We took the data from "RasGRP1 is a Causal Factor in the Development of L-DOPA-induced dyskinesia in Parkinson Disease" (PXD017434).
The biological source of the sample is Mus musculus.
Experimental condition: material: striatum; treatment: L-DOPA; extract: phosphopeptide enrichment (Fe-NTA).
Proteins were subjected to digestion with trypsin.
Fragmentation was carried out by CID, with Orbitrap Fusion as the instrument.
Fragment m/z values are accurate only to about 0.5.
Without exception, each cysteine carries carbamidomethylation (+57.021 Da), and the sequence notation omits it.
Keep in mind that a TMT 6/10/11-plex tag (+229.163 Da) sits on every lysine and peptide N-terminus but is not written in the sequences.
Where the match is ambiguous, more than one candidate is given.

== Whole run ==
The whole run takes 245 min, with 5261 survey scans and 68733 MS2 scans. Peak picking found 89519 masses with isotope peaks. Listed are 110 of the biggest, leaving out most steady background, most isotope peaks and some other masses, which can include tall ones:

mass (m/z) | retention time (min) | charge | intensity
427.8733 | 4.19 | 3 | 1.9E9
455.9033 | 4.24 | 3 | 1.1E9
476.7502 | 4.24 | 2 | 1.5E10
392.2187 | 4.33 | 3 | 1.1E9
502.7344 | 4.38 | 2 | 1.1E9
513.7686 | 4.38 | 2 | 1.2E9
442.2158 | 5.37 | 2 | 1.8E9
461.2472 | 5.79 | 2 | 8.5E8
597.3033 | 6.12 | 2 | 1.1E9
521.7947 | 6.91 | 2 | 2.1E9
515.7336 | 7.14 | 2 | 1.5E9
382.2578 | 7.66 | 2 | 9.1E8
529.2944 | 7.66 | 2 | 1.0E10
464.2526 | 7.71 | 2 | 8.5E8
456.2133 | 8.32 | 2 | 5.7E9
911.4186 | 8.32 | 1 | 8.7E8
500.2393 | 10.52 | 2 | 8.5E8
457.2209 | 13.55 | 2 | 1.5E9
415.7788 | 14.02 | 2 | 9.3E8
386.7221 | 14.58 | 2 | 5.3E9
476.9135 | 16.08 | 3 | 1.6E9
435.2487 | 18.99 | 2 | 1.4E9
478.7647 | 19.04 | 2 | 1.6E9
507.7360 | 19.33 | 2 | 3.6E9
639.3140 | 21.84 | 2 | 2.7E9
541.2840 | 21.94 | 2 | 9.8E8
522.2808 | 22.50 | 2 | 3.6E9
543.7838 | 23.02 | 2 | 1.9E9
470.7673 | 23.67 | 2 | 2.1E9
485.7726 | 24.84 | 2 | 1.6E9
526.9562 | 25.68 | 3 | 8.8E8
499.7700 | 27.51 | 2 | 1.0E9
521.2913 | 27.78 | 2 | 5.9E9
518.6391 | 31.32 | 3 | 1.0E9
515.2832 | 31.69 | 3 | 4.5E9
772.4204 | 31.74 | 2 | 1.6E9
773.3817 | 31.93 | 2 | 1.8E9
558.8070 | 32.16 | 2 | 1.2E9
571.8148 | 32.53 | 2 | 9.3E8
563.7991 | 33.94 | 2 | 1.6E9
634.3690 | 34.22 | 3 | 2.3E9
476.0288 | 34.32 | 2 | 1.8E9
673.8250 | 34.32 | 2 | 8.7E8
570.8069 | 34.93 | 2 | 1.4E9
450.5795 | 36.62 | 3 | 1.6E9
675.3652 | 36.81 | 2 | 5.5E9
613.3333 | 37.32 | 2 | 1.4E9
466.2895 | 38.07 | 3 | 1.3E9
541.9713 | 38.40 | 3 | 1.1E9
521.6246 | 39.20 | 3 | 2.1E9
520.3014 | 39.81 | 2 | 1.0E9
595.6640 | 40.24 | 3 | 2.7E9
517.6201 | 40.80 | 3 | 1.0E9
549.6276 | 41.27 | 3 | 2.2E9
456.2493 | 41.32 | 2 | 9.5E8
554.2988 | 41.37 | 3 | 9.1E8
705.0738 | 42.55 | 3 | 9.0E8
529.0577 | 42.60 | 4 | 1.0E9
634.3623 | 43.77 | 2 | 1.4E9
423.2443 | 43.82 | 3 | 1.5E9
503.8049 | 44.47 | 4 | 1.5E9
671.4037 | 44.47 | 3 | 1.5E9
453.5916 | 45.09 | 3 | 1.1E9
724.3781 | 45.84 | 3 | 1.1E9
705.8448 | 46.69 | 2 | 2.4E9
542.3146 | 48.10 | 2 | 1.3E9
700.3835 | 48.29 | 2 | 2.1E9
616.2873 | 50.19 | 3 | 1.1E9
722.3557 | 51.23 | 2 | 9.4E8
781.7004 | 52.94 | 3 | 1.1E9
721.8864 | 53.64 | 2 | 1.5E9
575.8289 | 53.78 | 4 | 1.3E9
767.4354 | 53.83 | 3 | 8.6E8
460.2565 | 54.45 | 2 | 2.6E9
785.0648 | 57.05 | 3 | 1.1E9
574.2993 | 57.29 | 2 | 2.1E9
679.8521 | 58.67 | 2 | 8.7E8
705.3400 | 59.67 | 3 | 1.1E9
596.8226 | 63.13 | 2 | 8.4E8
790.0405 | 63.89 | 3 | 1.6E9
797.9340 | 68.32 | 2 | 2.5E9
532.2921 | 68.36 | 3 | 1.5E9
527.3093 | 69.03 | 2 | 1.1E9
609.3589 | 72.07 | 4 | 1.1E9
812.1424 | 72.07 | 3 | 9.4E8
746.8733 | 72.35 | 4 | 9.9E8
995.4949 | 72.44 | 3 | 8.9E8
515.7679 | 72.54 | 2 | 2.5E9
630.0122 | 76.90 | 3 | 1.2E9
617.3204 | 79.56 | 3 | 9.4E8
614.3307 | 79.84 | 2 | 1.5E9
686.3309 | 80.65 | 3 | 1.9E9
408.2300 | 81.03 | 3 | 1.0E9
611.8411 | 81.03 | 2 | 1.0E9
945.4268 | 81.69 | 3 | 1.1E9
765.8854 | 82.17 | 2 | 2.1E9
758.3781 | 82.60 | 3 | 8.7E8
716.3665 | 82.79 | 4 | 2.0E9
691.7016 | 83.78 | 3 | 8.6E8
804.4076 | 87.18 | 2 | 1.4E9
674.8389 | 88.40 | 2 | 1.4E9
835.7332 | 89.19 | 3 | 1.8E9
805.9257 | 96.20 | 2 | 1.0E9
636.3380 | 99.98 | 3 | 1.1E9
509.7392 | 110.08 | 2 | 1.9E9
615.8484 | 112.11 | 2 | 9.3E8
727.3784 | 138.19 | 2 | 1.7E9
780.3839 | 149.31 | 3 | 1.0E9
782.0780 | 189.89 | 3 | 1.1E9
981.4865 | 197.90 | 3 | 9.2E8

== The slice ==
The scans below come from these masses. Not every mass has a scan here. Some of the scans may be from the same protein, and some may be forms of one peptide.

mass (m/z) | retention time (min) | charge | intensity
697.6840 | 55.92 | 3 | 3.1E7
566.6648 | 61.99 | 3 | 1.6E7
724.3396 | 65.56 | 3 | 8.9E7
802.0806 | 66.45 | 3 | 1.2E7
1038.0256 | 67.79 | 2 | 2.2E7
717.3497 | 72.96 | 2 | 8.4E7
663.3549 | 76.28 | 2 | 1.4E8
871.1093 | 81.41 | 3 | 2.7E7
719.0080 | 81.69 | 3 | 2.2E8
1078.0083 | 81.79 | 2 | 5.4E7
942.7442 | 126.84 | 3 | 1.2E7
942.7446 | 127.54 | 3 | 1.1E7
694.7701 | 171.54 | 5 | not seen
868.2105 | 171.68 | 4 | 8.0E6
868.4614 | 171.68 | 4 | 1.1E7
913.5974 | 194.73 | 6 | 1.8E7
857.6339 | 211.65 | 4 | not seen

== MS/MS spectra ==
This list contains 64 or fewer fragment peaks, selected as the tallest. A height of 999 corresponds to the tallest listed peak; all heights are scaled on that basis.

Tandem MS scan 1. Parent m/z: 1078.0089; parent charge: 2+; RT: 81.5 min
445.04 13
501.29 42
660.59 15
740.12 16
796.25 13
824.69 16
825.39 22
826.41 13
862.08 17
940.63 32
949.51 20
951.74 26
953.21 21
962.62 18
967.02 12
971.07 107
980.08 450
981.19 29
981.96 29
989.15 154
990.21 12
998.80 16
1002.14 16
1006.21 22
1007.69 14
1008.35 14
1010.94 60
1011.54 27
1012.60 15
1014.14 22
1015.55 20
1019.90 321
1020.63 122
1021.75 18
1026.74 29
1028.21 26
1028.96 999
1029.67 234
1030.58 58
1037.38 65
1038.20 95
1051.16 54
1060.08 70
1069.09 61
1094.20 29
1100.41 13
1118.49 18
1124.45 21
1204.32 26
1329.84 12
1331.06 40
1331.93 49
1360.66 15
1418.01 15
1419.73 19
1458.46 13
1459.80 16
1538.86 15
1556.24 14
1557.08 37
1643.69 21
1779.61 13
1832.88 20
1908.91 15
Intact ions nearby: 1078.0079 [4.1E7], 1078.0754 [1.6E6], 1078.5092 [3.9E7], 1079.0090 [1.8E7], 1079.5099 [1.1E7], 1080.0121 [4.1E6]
Peptide call: TST(ph)PVRS(ph)PGGSTMMK
Match confidence: tentative
Other contenders: TS(ph)TPVRS(ph)PGGSTMMK (doubtful); T(ph)STPVRS(ph)PGGSTMMK (doubtful)
These differ only in where the modification sits.
From: Paralemmin-1 (Palm, Q9Z0P4)
Ions assigned (first sequence): 940.63 y7+, 1557.08 y12+, 951.74 b6+, 501.29 b3-H3PO4+, 1020.63 b7-H3PO4+ or y8-NH3+, 1028.96 p-H3PO4++, 1069.09 p-H2O++

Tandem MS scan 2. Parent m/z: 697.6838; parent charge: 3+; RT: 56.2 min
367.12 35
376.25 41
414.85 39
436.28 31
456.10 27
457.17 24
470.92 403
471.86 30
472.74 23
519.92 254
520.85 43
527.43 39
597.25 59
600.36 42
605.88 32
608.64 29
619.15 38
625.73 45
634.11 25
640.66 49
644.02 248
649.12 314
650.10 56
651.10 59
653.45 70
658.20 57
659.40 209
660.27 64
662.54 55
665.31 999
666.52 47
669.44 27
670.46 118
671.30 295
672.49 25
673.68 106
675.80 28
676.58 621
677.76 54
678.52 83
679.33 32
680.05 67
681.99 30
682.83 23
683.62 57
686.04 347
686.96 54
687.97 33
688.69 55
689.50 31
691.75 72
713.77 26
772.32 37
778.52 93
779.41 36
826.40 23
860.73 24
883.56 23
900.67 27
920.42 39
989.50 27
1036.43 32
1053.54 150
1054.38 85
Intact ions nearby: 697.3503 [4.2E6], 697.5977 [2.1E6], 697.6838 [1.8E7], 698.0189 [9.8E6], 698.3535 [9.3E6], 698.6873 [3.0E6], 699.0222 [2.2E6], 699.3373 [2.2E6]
Peptide call: TSTPVRS(ph)PGGSTMM(ox)K
Match confidence: leaning
From: Paralemmin-1 (Palm, Q9Z0P4), if the peptide is right
Ions assigned: 376.25 y1+, 1053.54 y8+, 519.92 b7++, 470.92 b7-H3PO4++, 670.46 b12-H3PO4++, 665.31 p-H3PO4+++, 1054.38 y8+ 13C

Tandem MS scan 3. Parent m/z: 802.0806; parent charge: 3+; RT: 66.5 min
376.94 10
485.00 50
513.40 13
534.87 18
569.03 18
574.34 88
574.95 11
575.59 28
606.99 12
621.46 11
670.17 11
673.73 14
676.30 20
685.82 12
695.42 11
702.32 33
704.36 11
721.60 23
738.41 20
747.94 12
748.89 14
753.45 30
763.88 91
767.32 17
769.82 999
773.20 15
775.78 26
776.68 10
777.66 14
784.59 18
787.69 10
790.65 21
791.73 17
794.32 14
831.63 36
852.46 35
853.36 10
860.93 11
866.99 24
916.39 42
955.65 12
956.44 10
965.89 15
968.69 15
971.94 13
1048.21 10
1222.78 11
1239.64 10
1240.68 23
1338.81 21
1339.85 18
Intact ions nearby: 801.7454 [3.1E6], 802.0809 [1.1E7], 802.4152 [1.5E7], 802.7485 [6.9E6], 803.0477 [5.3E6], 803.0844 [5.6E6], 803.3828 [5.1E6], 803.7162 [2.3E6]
Peptide call: SQGPALTASQS(ph)VHEQPTK
Match confidence: leaning
Other contenders: SQGPALTAS(ph)QSVHEQPTK (doubtful)
These differ only in where the modification sits.
From: Traf2 and NCK-interacting protein kinase (Tnik, P83510)
Ions assigned (first sequence): 574.34 y3+, 702.32 y4+, 831.63 y5+, 916.39 b15++, 676.30 y10-H3PO4++, 1239.64 b11-H3PO4+, 1338.81 b12-H3PO4+, 866.99 b15-H3PO4++, 769.82 p-H3PO4+++, 1339.85 b12-H3PO4+ 13C

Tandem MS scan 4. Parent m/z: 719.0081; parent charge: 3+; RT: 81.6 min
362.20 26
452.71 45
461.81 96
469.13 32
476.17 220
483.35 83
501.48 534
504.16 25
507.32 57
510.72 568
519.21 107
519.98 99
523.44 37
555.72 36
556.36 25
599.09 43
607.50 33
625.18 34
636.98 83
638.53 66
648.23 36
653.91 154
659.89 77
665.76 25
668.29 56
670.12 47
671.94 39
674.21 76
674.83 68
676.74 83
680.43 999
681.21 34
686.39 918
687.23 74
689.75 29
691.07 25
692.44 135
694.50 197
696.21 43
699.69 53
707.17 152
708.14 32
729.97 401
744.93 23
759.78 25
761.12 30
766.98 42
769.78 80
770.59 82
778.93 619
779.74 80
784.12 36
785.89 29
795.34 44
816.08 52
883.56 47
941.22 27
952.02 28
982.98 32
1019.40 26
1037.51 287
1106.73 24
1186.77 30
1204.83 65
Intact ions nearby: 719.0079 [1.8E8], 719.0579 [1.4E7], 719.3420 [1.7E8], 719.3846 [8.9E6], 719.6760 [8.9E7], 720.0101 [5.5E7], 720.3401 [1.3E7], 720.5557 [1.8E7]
Peptide call: TST(ph)PVRS(ph)PGGSTMMK
Match confidence: tentative
Other contenders: TS(ph)TPVRS(ph)PGGSTMMK (doubtful); T(ph)STPVRS(ph)PGGSTMMK (doubtful)
These differ only in where the modification sits.
From: Paralemmin-1 (Palm, Q9Z0P4)
Ions assigned (first sequence): 507.32 y2+, 638.53 y3+, 883.56 y6+, 1037.51 y8+, 519.21 y8++, 680.43 y10++, 778.93 y12++, 696.21 b4+, 795.34 b5+, 476.17 b6++, 636.98 b9++, 461.81 y7-H2O++, 501.48 b3-H3PO4+, 510.72 b7-H3PO4++, 659.89 b11-H3PO4++, 729.97 y12-H3PO4++ or y11++, 686.39 p-H3PO4+++

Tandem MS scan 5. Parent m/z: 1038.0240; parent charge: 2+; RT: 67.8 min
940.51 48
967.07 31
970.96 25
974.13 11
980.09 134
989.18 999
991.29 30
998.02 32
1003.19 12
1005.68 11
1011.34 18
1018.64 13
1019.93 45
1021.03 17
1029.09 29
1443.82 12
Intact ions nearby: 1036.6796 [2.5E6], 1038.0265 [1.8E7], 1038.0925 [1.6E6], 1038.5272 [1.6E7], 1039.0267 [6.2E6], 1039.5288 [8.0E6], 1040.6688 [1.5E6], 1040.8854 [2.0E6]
Peptide call: TSTPVRS(ph)PGGSTMMK
Match confidence: doubtful
Other contenders: TST(ph)PVRSPGGSTMMK (doubtful); TS(ph)TPVRSPGGSTMMK (doubtful); TSTPVRSPGGS(ph)TMMK (doubtful)
These differ only in where the modification sits.
From: Paralemmin-1 (Palm, Q9Z0P4), if the peptide is right
Ions assigned (first sequence): 989.18 p-H3PO4++, 1029.09 p-H2O++

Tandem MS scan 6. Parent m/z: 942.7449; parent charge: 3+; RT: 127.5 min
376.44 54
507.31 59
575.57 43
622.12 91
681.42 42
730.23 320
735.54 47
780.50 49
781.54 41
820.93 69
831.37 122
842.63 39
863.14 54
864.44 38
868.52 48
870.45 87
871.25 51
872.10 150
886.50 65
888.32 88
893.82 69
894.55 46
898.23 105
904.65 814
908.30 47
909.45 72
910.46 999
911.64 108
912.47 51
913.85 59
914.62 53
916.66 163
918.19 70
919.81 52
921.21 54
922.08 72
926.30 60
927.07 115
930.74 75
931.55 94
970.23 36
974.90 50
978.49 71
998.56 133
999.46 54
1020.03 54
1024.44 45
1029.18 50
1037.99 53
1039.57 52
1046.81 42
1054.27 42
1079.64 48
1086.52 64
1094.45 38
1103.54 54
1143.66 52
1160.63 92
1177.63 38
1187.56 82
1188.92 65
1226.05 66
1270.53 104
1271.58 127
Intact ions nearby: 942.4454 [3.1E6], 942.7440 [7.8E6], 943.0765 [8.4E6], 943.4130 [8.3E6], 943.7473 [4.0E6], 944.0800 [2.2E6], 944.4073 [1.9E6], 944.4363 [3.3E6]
Peptide call: EENQTGPTTT(ph)PS(ph)DTQDLDMK
Match confidence: tentative
Other contenders: EENQTGPTTTPS(ph)DT(ph)QDLDMK (doubtful); EENQTGPTTT(ph)PSDT(ph)QDLDMK (doubtful); EENQTGPTT(ph)T(ph)PSDTQDLDMK (doubtful)
These differ only in where the modification sits.
From: Paralemmin-1 (Palm, Q9Z0P4)
Ions assigned (first sequence): 507.31 y2+, 622.12 y3+, 978.49 y6+, 1079.64 y7+, 998.56 y15++, 831.37 b5+, 888.32 b6+, 1086.52 b8+, 1187.56 b9+, 1160.63 b18++, 870.45 b6-H2O+, 1270.53 b10-H3PO4+, 730.23 b4+ or y10++, 910.46 p-H3PO4+++, 871.25 b6-H2O+ 13C

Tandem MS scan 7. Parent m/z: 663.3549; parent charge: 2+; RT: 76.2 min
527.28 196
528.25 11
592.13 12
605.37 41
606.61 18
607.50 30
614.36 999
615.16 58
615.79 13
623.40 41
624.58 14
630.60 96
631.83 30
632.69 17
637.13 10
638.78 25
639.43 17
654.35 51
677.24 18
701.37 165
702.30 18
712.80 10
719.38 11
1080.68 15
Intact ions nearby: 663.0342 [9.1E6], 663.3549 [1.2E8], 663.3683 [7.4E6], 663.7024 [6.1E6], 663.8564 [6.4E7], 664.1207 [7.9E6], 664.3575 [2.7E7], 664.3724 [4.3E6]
Peptide call: TTSIS(ph)PALAR
Match confidence: fairly confident
From: Traf2 and NCK-interacting protein kinase (Tnik, P83510)
Ions assigned: 527.28 y5+, 701.37 b5-H3PO4+, 614.36 p-H3PO4++, 654.35 p-H2O++, 528.25 y5+ 13C, 702.30 b5-H3PO4+ 13C

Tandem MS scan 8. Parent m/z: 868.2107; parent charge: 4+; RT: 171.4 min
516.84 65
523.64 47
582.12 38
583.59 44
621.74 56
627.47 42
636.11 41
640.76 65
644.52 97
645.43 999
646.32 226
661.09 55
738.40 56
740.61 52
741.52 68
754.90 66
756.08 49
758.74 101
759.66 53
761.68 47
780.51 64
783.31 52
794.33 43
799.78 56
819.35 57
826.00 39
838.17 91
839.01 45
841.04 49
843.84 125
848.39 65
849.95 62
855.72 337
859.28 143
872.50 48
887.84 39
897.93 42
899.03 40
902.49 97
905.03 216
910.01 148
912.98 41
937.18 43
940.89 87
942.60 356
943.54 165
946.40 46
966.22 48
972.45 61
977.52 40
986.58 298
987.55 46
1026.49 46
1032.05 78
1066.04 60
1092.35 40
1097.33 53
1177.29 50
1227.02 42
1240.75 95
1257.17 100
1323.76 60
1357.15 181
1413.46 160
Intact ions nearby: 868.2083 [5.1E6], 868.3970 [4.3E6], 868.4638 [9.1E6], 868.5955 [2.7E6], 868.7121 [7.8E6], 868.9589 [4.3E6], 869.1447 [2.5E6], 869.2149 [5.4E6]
Peptide call: AELVVIEDAAT(ph)PREPAPLN(deam)GSAAELPATK
Match confidence: fairly confident
From: Paralemmin-1 (Palm, Q9Z0P4)
Ions assigned: 645.43 y4+, 758.74 y5+, 1240.75 b10+, 838.17 b13++, 1357.15 b24++, 1413.46 b25++, 627.47 y4-H2O+, 740.61 y5-H2O+, 1323.76 b11-H3PO4+, 902.49 b14++ or b15-H3PO4++, 843.84 p-H3PO4++++, 646.32 y4+ 13C, 759.66 y5+ 13C

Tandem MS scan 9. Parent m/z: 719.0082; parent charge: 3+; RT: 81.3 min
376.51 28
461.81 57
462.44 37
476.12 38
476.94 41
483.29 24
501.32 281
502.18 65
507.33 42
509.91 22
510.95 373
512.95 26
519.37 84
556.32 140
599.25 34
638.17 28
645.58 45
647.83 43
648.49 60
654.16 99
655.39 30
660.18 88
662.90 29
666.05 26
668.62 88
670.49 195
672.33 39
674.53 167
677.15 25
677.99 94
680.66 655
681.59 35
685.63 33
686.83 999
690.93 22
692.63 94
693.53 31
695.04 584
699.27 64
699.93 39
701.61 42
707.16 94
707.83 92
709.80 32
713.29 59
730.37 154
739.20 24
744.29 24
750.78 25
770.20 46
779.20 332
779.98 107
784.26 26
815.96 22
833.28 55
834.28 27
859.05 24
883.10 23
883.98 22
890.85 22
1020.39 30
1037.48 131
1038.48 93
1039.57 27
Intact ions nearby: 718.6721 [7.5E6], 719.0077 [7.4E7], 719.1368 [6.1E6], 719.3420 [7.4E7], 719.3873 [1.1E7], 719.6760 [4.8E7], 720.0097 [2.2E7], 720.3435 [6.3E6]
Peptide call: TST(ph)PVRS(ph)PGGSTMMK
Match confidence: doubtful
Other contenders: TS(ph)TPVRS(ph)PGGSTMMK (doubtful); T(ph)STPVRS(ph)PGGSTMMK (doubtful)
These differ only in where the modification sits.
From: Paralemmin-1 (Palm, Q9Z0P4), if the peptide is right
Ions assigned (first sequence): 507.33 y2+, 1037.48 y8+, 519.37 y8++, 680.66 y10++, 730.37 y11++, 779.20 y12++, 599.25 b3+, 501.32 b3-H3PO4+, 510.95 b7-H3PO4++, 660.18 b11-H3PO4++, 686.83 p-H3PO4+++, 502.18 b3-H3PO4+ 13C, 1038.48 y8+ 13C

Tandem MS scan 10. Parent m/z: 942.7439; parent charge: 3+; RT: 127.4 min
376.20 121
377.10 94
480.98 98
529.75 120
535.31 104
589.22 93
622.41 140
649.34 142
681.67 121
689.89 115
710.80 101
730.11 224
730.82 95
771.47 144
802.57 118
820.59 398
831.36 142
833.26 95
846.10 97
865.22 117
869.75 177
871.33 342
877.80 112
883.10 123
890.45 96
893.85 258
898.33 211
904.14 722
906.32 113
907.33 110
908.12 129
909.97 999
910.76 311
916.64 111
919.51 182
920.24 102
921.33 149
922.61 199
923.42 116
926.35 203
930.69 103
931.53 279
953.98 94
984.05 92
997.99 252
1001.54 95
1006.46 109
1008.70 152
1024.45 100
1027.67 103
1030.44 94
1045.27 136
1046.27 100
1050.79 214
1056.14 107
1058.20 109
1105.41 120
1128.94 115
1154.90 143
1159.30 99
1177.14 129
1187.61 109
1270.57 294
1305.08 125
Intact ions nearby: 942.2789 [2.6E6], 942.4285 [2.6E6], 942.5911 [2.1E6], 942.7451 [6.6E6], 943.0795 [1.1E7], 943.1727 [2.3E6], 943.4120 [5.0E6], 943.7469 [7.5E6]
Peptide call: EENQTGPTTT(ph)PSDT(ph)QDLDMK
Match confidence: doubtful
Other contenders: EENQTGPTTT(ph)PS(ph)DTQDLDMK (doubtful); EENQTGPTTTPS(ph)DT(ph)QDLDMK (doubtful); EENQTGPT(ph)TT(ph)PSDTQDLDMK (doubtful)
These differ only in where the modification sits.
From: Paralemmin-1 (Palm, Q9Z0P4)
Ions assigned (first sequence): 376.20 y1+, 622.41 y3+, 1159.30 y7+, 820.59 y11++, 831.36 b5+, 1187.61 b9+, 771.47 y11-H3PO4++, 1270.57 b10-H3PO4+, 1177.14 b19-H3PO4++, 730.11 y10++ or b4+, 871.33 y12++ or b6-NH3+, 909.97 p-H3PO4+++

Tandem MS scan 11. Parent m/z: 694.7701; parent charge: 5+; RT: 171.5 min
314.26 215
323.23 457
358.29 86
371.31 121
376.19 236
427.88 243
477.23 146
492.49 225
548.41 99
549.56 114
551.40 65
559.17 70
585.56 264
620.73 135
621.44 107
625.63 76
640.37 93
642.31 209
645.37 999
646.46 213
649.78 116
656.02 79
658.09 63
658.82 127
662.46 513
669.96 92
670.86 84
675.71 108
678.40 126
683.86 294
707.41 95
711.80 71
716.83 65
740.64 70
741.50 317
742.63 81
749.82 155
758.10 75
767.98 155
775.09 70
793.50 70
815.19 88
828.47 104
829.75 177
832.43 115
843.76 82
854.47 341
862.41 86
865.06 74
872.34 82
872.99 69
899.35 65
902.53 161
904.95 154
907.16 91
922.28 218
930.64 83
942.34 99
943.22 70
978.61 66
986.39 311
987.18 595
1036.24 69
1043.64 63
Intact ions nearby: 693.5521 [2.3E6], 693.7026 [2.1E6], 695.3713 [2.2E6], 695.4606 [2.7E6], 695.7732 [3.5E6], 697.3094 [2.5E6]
Peptide call: AELVVIEDAAT(ph)PREPAPLN(deam)GSAAELPATK
Match confidence: fairly confident
From: Paralemmin-1 (Palm, Q9Z0P4)
Ions assigned: 376.19 y1+, 477.23 y2+, 548.41 y3+, 645.37 y4+, 323.23 y4++, 749.82 y13++, 767.98 y20+++, 642.31 b4+, 741.50 b5+, 854.47 b6+, 902.53 b14++, 986.39 b16++, 646.46 y4+ 13C, 742.63 b5+ 13C

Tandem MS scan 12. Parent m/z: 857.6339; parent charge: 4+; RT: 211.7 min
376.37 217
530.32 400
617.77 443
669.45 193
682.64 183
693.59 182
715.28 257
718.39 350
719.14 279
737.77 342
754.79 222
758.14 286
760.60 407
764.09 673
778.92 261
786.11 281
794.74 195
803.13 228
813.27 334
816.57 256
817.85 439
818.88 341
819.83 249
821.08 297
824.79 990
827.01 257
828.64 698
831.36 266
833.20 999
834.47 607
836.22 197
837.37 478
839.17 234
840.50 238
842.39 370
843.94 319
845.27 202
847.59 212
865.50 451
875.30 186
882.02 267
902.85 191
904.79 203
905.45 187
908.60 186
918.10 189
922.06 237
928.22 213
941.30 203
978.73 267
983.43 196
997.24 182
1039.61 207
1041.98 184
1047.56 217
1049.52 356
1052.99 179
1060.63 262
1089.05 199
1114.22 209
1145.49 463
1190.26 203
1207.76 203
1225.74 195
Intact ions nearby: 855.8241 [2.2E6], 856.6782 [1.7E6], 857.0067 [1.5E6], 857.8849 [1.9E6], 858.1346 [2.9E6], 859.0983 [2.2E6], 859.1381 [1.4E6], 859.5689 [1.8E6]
Peptide call: VYQTS(ph)PTDEDEEDDESSAAALFTSELLR
Match confidence: tentative
Other contenders: VYQTSPTDEDEEDDES(ph)SAAALFTSELLR (doubtful); VYQTSPTDEDEEDDESS(ph)AAALFTSELLR (doubtful); VYQT(ph)SPTDEDEEDDESSAAALFTSELLR (doubtful)
These differ only in where the modification sits.
From: Traf2 and NCK-interacting protein kinase (Tnik, P83510)
Ions assigned (first sequence): 530.32 y4+, 718.39 y6+, 865.50 y7+, 978.73 y8+, 1114.22 y20++, 1190.26 b19++, 1225.74 b20++, 1145.49 b18-H2O++, 1049.52 y9+ or y19++, 833.20 p-H3PO4++++

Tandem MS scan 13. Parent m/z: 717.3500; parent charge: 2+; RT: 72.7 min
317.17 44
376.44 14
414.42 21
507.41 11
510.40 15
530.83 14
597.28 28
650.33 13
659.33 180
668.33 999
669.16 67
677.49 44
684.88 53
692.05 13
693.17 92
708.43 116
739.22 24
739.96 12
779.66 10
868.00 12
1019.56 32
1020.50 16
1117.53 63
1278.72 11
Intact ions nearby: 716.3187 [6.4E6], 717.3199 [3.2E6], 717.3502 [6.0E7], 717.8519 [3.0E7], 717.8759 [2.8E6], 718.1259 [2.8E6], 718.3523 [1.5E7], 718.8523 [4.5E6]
Peptide call: SPGGS(ph)TMMK
Match confidence: leaning
From: Paralemmin-1 (Palm, Q9Z0P4), if the peptide is right
Ions assigned: 507.41 y2+, 739.22 y4+, 1117.53 y8+, 317.17 b1+, 414.42 b2+, 1019.56 y8-H3PO4+, 597.28 b5-H3PO4+, 677.49 b5-H2O+, 668.33 p-H3PO4++, 708.43 p-H2O++

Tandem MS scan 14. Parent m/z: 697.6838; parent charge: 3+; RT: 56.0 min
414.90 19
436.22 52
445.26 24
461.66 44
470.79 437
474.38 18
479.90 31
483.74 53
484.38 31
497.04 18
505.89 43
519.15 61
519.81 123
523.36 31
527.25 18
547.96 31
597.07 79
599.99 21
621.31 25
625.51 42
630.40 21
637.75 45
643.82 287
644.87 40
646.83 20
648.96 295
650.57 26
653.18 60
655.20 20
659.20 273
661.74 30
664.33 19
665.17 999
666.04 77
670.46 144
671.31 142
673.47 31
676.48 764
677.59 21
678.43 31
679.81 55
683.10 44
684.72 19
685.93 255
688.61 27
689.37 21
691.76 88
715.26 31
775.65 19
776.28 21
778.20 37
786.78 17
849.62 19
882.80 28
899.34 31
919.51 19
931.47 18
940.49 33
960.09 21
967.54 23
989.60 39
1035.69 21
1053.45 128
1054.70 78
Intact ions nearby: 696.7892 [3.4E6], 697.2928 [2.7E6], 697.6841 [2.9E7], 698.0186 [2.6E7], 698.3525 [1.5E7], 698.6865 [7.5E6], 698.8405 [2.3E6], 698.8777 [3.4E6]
Peptide call: TSTPVRS(ph)PGGSTMM(ox)K
Match confidence: leaning
Other contenders: TSTPVRS(ph)PGGSTM(ox)MK (doubtful)
These differ only in where the modification sits.
From: Paralemmin-1 (Palm, Q9Z0P4)
Ions assigned (first sequence): 523.36 y2+, 899.34 y6+, 1053.45 y8+, 940.49 b7-H3PO4+, 470.79 b7-H3PO4++, 547.96 b9-H3PO4++, 670.46 b12-H3PO4++, 665.17 p-H3PO4+++, 691.76 p-H2O+++

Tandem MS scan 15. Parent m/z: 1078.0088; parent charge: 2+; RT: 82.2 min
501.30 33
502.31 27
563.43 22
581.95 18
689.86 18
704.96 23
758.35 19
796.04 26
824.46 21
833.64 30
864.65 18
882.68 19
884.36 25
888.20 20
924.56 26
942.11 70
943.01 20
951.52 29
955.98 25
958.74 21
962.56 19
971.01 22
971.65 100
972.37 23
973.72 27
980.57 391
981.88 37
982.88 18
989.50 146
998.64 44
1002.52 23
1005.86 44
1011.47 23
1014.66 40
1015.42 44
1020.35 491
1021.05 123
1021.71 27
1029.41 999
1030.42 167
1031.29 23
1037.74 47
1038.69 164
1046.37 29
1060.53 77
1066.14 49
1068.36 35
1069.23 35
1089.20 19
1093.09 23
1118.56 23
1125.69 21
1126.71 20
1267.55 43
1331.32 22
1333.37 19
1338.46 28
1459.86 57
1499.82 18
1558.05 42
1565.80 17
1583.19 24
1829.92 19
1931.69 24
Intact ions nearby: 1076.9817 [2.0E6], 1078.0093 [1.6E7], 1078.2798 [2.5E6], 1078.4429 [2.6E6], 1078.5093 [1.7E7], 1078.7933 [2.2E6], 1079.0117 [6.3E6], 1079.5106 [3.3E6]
Peptide call: TST(ph)PVRS(ph)PGGSTMMK
Match confidence: doubtful
Other contenders: TS(ph)TPVRS(ph)PGGSTMMK (doubtful); T(ph)STPVRS(ph)PGGSTMMK (doubtful)
These differ only in where the modification sits.
From: Paralemmin-1 (Palm, Q9Z0P4), if the peptide is right
Ions assigned (first sequence): 1459.86 y11+, 951.52 b6+, 1118.56 b7+, 501.30 b3-H3PO4+, 1020.35 b7-H3PO4+, 1029.41 p-H3PO4++, 1069.23 p-H2O++

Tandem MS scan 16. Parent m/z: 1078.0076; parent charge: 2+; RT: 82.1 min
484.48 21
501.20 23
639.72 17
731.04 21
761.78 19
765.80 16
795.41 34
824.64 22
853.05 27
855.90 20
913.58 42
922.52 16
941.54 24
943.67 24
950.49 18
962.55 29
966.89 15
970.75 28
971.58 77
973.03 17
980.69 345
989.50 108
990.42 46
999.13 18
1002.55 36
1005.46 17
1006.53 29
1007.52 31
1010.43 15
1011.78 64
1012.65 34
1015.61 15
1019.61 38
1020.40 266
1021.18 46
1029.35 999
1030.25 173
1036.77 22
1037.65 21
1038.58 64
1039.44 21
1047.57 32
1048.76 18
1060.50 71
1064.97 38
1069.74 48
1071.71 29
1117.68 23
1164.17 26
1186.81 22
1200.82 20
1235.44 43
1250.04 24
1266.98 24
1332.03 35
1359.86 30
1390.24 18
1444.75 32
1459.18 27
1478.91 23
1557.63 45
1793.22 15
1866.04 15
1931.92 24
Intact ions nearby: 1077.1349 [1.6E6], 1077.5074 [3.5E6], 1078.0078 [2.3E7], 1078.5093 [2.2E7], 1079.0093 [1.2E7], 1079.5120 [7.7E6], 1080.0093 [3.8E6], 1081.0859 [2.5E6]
Peptide call: TST(ph)PVRSPGGS(ph)TMMK
Match confidence: doubtful
Other contenders: TST(ph)PVRSPGGST(ph)MMK (doubtful); TS(ph)TPVRSPGGS(ph)TMMK (doubtful); T(ph)STPVRSPGGS(ph)TMMK (doubtful)
These differ only in where the modification sits.
From: Paralemmin-1 (Palm, Q9Z0P4), if the peptide is right
Ions assigned (first sequence): 1020.40 y7+, 795.41 b5+, 1038.58 b7+, 922.52 y7-H3PO4+, 1002.55 y7-H2O+, 1019.61 y8-H3PO4+, 501.20 b3-H3PO4+, 1029.35 p-H3PO4++, 1039.44 b7+ 13C

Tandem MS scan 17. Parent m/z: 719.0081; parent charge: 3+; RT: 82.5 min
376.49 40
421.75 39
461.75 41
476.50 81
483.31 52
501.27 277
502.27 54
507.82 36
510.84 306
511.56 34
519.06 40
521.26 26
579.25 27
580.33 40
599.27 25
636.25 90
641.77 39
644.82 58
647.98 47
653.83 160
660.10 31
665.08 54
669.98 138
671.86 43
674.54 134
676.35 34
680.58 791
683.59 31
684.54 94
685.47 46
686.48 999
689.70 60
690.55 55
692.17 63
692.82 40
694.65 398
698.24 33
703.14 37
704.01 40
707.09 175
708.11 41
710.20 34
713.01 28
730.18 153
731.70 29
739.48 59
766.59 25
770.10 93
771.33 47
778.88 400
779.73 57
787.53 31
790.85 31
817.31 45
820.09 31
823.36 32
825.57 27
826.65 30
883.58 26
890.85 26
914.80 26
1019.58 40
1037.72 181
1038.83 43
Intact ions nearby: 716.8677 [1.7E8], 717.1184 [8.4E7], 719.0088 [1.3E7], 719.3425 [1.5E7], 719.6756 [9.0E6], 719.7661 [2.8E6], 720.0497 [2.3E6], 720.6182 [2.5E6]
Peptide call: TST(ph)PVRS(ph)PGGSTMMK
Match confidence: tentative
Other contenders: TS(ph)TPVRS(ph)PGGSTMMK (doubtful); T(ph)STPVRS(ph)PGGSTMMK (doubtful)
These differ only in where the modification sits.
From: Paralemmin-1 (Palm, Q9Z0P4)
Ions assigned (first sequence): 739.48 y4+, 883.58 y6+, 1037.72 y8+, 680.58 y10++, 778.88 y12++, 599.27 b3+, 476.50 b6++, 770.10 y12-H2O++, 501.27 b3-H3PO4+, 510.84 b7-H3PO4++, 660.10 b11-H3PO4++, 730.18 y12-H3PO4++ or y11++, 686.48 p-H3PO4+++, 502.27 b3-H3PO4+ 13C, 1038.83 y8+ 13C

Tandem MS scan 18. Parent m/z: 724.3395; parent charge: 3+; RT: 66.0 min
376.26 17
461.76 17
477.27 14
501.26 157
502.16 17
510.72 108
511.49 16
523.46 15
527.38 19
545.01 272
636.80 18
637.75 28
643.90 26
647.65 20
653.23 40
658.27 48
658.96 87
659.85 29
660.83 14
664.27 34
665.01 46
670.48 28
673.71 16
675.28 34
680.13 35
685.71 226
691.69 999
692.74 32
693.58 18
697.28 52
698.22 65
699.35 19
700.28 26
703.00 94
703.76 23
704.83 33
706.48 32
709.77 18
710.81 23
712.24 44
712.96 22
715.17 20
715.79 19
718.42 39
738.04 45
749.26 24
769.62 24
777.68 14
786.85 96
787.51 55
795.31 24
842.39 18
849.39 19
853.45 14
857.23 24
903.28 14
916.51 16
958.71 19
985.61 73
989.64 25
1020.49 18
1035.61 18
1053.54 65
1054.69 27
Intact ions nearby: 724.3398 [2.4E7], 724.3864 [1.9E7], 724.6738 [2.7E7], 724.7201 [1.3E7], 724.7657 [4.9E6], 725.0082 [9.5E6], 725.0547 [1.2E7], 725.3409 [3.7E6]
Peptide call: TST(ph)PVRS(ph)PGGSTMM(ox)K
Match confidence: tentative
Other contenders: TS(ph)TPVRS(ph)PGGSTMM(ox)K (doubtful); TST(ph)PVRS(ph)PGGSTM(ox)MK (doubtful); T(ph)STPVRS(ph)PGGSTMM(ox)K (doubtful)
These differ only in where the modification sits.
From: Paralemmin-1 (Palm, Q9Z0P4)
Ions assigned (first sequence): 1053.54 y8+, 786.85 y12++, 795.31 b5+, 738.04 y12-H3PO4++, 501.26 b3-H3PO4+, 697.28 b5-H3PO4+, 1020.49 b7-H3PO4+, 510.72 b7-H3PO4++, 691.69 p-H3PO4+++, 502.16 b3-H3PO4+ 13C, 1054.69 y8+ 13C

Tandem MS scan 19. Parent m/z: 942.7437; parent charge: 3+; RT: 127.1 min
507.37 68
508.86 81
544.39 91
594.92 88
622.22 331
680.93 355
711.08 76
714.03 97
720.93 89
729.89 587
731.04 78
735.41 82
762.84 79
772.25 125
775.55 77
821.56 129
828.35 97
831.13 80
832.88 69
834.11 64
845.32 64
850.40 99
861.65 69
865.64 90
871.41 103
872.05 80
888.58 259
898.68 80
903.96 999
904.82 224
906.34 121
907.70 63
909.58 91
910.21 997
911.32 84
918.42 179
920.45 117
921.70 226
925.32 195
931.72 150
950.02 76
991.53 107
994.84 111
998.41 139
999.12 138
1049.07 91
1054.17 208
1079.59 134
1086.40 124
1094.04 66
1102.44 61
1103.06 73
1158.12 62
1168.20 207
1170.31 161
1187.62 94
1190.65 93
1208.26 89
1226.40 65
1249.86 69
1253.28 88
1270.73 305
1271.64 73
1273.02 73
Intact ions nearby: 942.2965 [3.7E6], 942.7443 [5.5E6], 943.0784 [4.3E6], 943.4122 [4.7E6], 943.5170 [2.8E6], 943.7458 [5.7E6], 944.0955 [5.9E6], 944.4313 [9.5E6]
Peptide call: EENQTGPTTT(ph)PS(ph)DTQDLDMK
Match confidence: tentative
Other contenders: EENQTGPTTTPS(ph)DT(ph)QDLDMK (doubtful); EENQTGPTTT(ph)PSDT(ph)QDLDMK (doubtful); EENQTGPTT(ph)T(ph)PSDTQDLDMK (doubtful)
These differ only in where the modification sits.
From: Paralemmin-1 (Palm, Q9Z0P4)
Ions assigned (first sequence): 507.37 y2+, 622.22 y3+, 735.41 y4+, 850.40 y5+, 1079.59 y7+, 729.89 y10++, 921.70 y13++, 998.41 y15++, 1049.07 y16++, 831.13 b5+, 1086.40 b8+, 1187.62 b9+, 1103.06 b17++, 680.93 y10-H3PO4++, 1054.17 b17-H3PO4++, 1094.04 b17-H2O++, 1170.31 y18++ or b9-NH3+, 910.21 p-H3PO4+++

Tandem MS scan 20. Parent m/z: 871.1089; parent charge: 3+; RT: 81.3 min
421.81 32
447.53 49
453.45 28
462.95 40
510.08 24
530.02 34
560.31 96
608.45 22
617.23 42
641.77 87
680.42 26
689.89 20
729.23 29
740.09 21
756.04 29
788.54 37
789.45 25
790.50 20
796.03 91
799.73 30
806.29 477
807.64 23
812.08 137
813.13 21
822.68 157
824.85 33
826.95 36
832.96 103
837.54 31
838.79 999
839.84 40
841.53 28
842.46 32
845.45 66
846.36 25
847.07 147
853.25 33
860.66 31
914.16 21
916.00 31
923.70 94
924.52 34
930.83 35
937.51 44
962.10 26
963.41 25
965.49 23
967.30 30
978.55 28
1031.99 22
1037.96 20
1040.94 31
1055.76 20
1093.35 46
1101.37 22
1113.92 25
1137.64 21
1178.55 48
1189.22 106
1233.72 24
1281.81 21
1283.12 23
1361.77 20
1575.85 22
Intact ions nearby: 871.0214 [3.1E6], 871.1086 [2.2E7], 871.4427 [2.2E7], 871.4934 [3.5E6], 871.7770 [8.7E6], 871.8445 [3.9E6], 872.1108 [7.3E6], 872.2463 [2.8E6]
Peptide call: ANSKS(ph)EGS(ph)PVLPHEPSK
Match confidence: tentative
Other contenders: ANS(ph)KSEGS(ph)PVLPHEPSK (tentative); ANS(ph)KS(ph)EGSPVLPHEPSK (doubtful)
These differ only in where the modification sits.
From: Traf2 and NCK-interacting protein kinase (Tnik, P83510)
Ions assigned (first sequence): 560.31 y3+, 923.70 y6+, 1055.76 y14++, 1575.85 b10+, 788.54 b10++, 962.10 b13++, 841.53 b4-H2O+, 1137.64 b6-H2O+, 1281.81 b8-H3PO4+, 689.89 b9-H3PO4++, 796.03 b11-H3PO4++, 641.77 b8-H3PO4++ or b13+++, 838.79 p-H3PO4+++, 924.52 y6+ 13C

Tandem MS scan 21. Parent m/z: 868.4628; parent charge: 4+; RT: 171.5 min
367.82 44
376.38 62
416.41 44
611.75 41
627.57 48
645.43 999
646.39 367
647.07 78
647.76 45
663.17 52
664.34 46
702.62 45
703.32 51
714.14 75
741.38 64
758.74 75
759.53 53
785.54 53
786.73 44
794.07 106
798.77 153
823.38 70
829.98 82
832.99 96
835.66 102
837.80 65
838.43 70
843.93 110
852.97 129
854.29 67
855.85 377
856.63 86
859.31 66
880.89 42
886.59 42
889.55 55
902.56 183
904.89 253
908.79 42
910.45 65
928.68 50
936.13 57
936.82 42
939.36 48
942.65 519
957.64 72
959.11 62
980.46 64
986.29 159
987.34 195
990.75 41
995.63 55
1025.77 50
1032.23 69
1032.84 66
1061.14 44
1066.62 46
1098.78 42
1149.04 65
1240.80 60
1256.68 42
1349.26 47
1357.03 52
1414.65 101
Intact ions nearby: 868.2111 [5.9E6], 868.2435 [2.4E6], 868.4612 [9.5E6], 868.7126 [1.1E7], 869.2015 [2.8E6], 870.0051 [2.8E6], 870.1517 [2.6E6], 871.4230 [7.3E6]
Peptide call: AELVVIEDAAT(ph)PREPAPLN(deam)GSAAELPATK via the M+1 peak
Match confidence: leaning
From: Paralemmin-1 (Palm, Q9Z0P4), if the peptide is right
Ions assigned: 376.38 y1+, 645.43 y4+, 829.98 y22+++, 1414.65 y25++, 1240.80 b10+, 902.56 b14++, 1256.68 b22++, 1066.62 y19-H3PO4++, 986.29 b17-H3PO4++, 843.93 p-H3PO4++++, 646.39 y4+ 13C

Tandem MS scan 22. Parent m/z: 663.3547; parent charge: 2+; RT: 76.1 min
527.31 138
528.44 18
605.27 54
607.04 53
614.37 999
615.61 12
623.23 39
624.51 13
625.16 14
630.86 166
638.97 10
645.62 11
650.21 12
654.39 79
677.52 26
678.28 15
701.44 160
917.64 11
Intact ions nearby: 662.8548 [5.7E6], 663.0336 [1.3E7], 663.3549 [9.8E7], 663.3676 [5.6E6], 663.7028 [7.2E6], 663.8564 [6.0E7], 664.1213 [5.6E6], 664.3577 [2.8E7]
Peptide call: TTSIS(ph)PALAR
Match confidence: tentative
From: Traf2 and NCK-interacting protein kinase (Tnik, P83510), if the peptide is right
Ions assigned: 527.31 y5+, 701.44 b5-H3PO4+, 614.37 p-H3PO4++, 654.39 p-H2O++, 528.44 y5+ 13C

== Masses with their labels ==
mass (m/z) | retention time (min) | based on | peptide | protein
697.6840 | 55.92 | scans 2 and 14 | TSTPVRS(ph)PGGSTMM(ox)K (site uncertain) | Palm
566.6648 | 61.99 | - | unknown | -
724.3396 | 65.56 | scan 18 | TST(ph)PVRS(ph)PGGSTMM(ox)K (site uncertain) | Palm
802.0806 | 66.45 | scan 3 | SQGPALTASQS(ph)VHEQPTK (site uncertain) | Tnik
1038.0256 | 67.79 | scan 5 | TSTPVRS(ph)PGGSTMMK (only a guess) | Palm, if the peptide is right
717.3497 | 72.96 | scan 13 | SPGGS(ph)TMMK (uncertain) | Palm, if the peptide is right
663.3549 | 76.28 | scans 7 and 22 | TTSIS(ph)PALAR | Tnik
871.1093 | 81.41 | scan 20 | ANSKS(ph)EGS(ph)PVLPHEPSK (site uncertain) | Tnik
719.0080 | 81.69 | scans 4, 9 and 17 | TST(ph)PVRS(ph)PGGSTMMK (site uncertain) | Palm
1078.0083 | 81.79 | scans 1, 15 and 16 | TST(ph)PVRS(ph)PGGSTMMK (site uncertain) | Palm
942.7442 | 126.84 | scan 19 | EENQTGPTTT(ph)PS(ph)DTQDLDMK (site uncertain) | Palm
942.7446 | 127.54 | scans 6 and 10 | EENQTGPTTT(ph)PS(ph)DTQDLDMK (site uncertain) | Palm
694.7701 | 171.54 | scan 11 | AELVVIEDAAT(ph)PREPAPLN(deam)GSAAELPATK | Palm
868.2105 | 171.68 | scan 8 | AELVVIEDAAT(ph)PREPAPLN(deam)GSAAELPATK | Palm
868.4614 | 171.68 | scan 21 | AELVVIEDAAT(ph)PREPAPLN(deam)GSAAELPATK via the M+1 peak (uncertain) | Palm, if the peptide is right
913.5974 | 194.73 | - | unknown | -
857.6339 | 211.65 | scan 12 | VYQTS(ph)PTDEDEEDDESSAAALFTSELLR (site uncertain) | Tnik

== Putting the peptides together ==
- Scans 1, 4, 6, 8, 10, 11, 14, 17, 18 and 19: 3 peptides of Paralemmin-1 (Palm, Q9Z0P4). These scans cover residues 151-165 and 325-373 of its 383 residues. Scans 2, 5, 9, 13, 15, 16 and 21 may belong here too.
- Scans 3, 7, 12 and 20: 4 peptides of Traf2 and NCK-interacting protein kinase (Tnik, P83510). These scans cover residues 571-588, 647-656, 733-749 and 944-971 of its 1323 residues. Scan 22 may belong here too.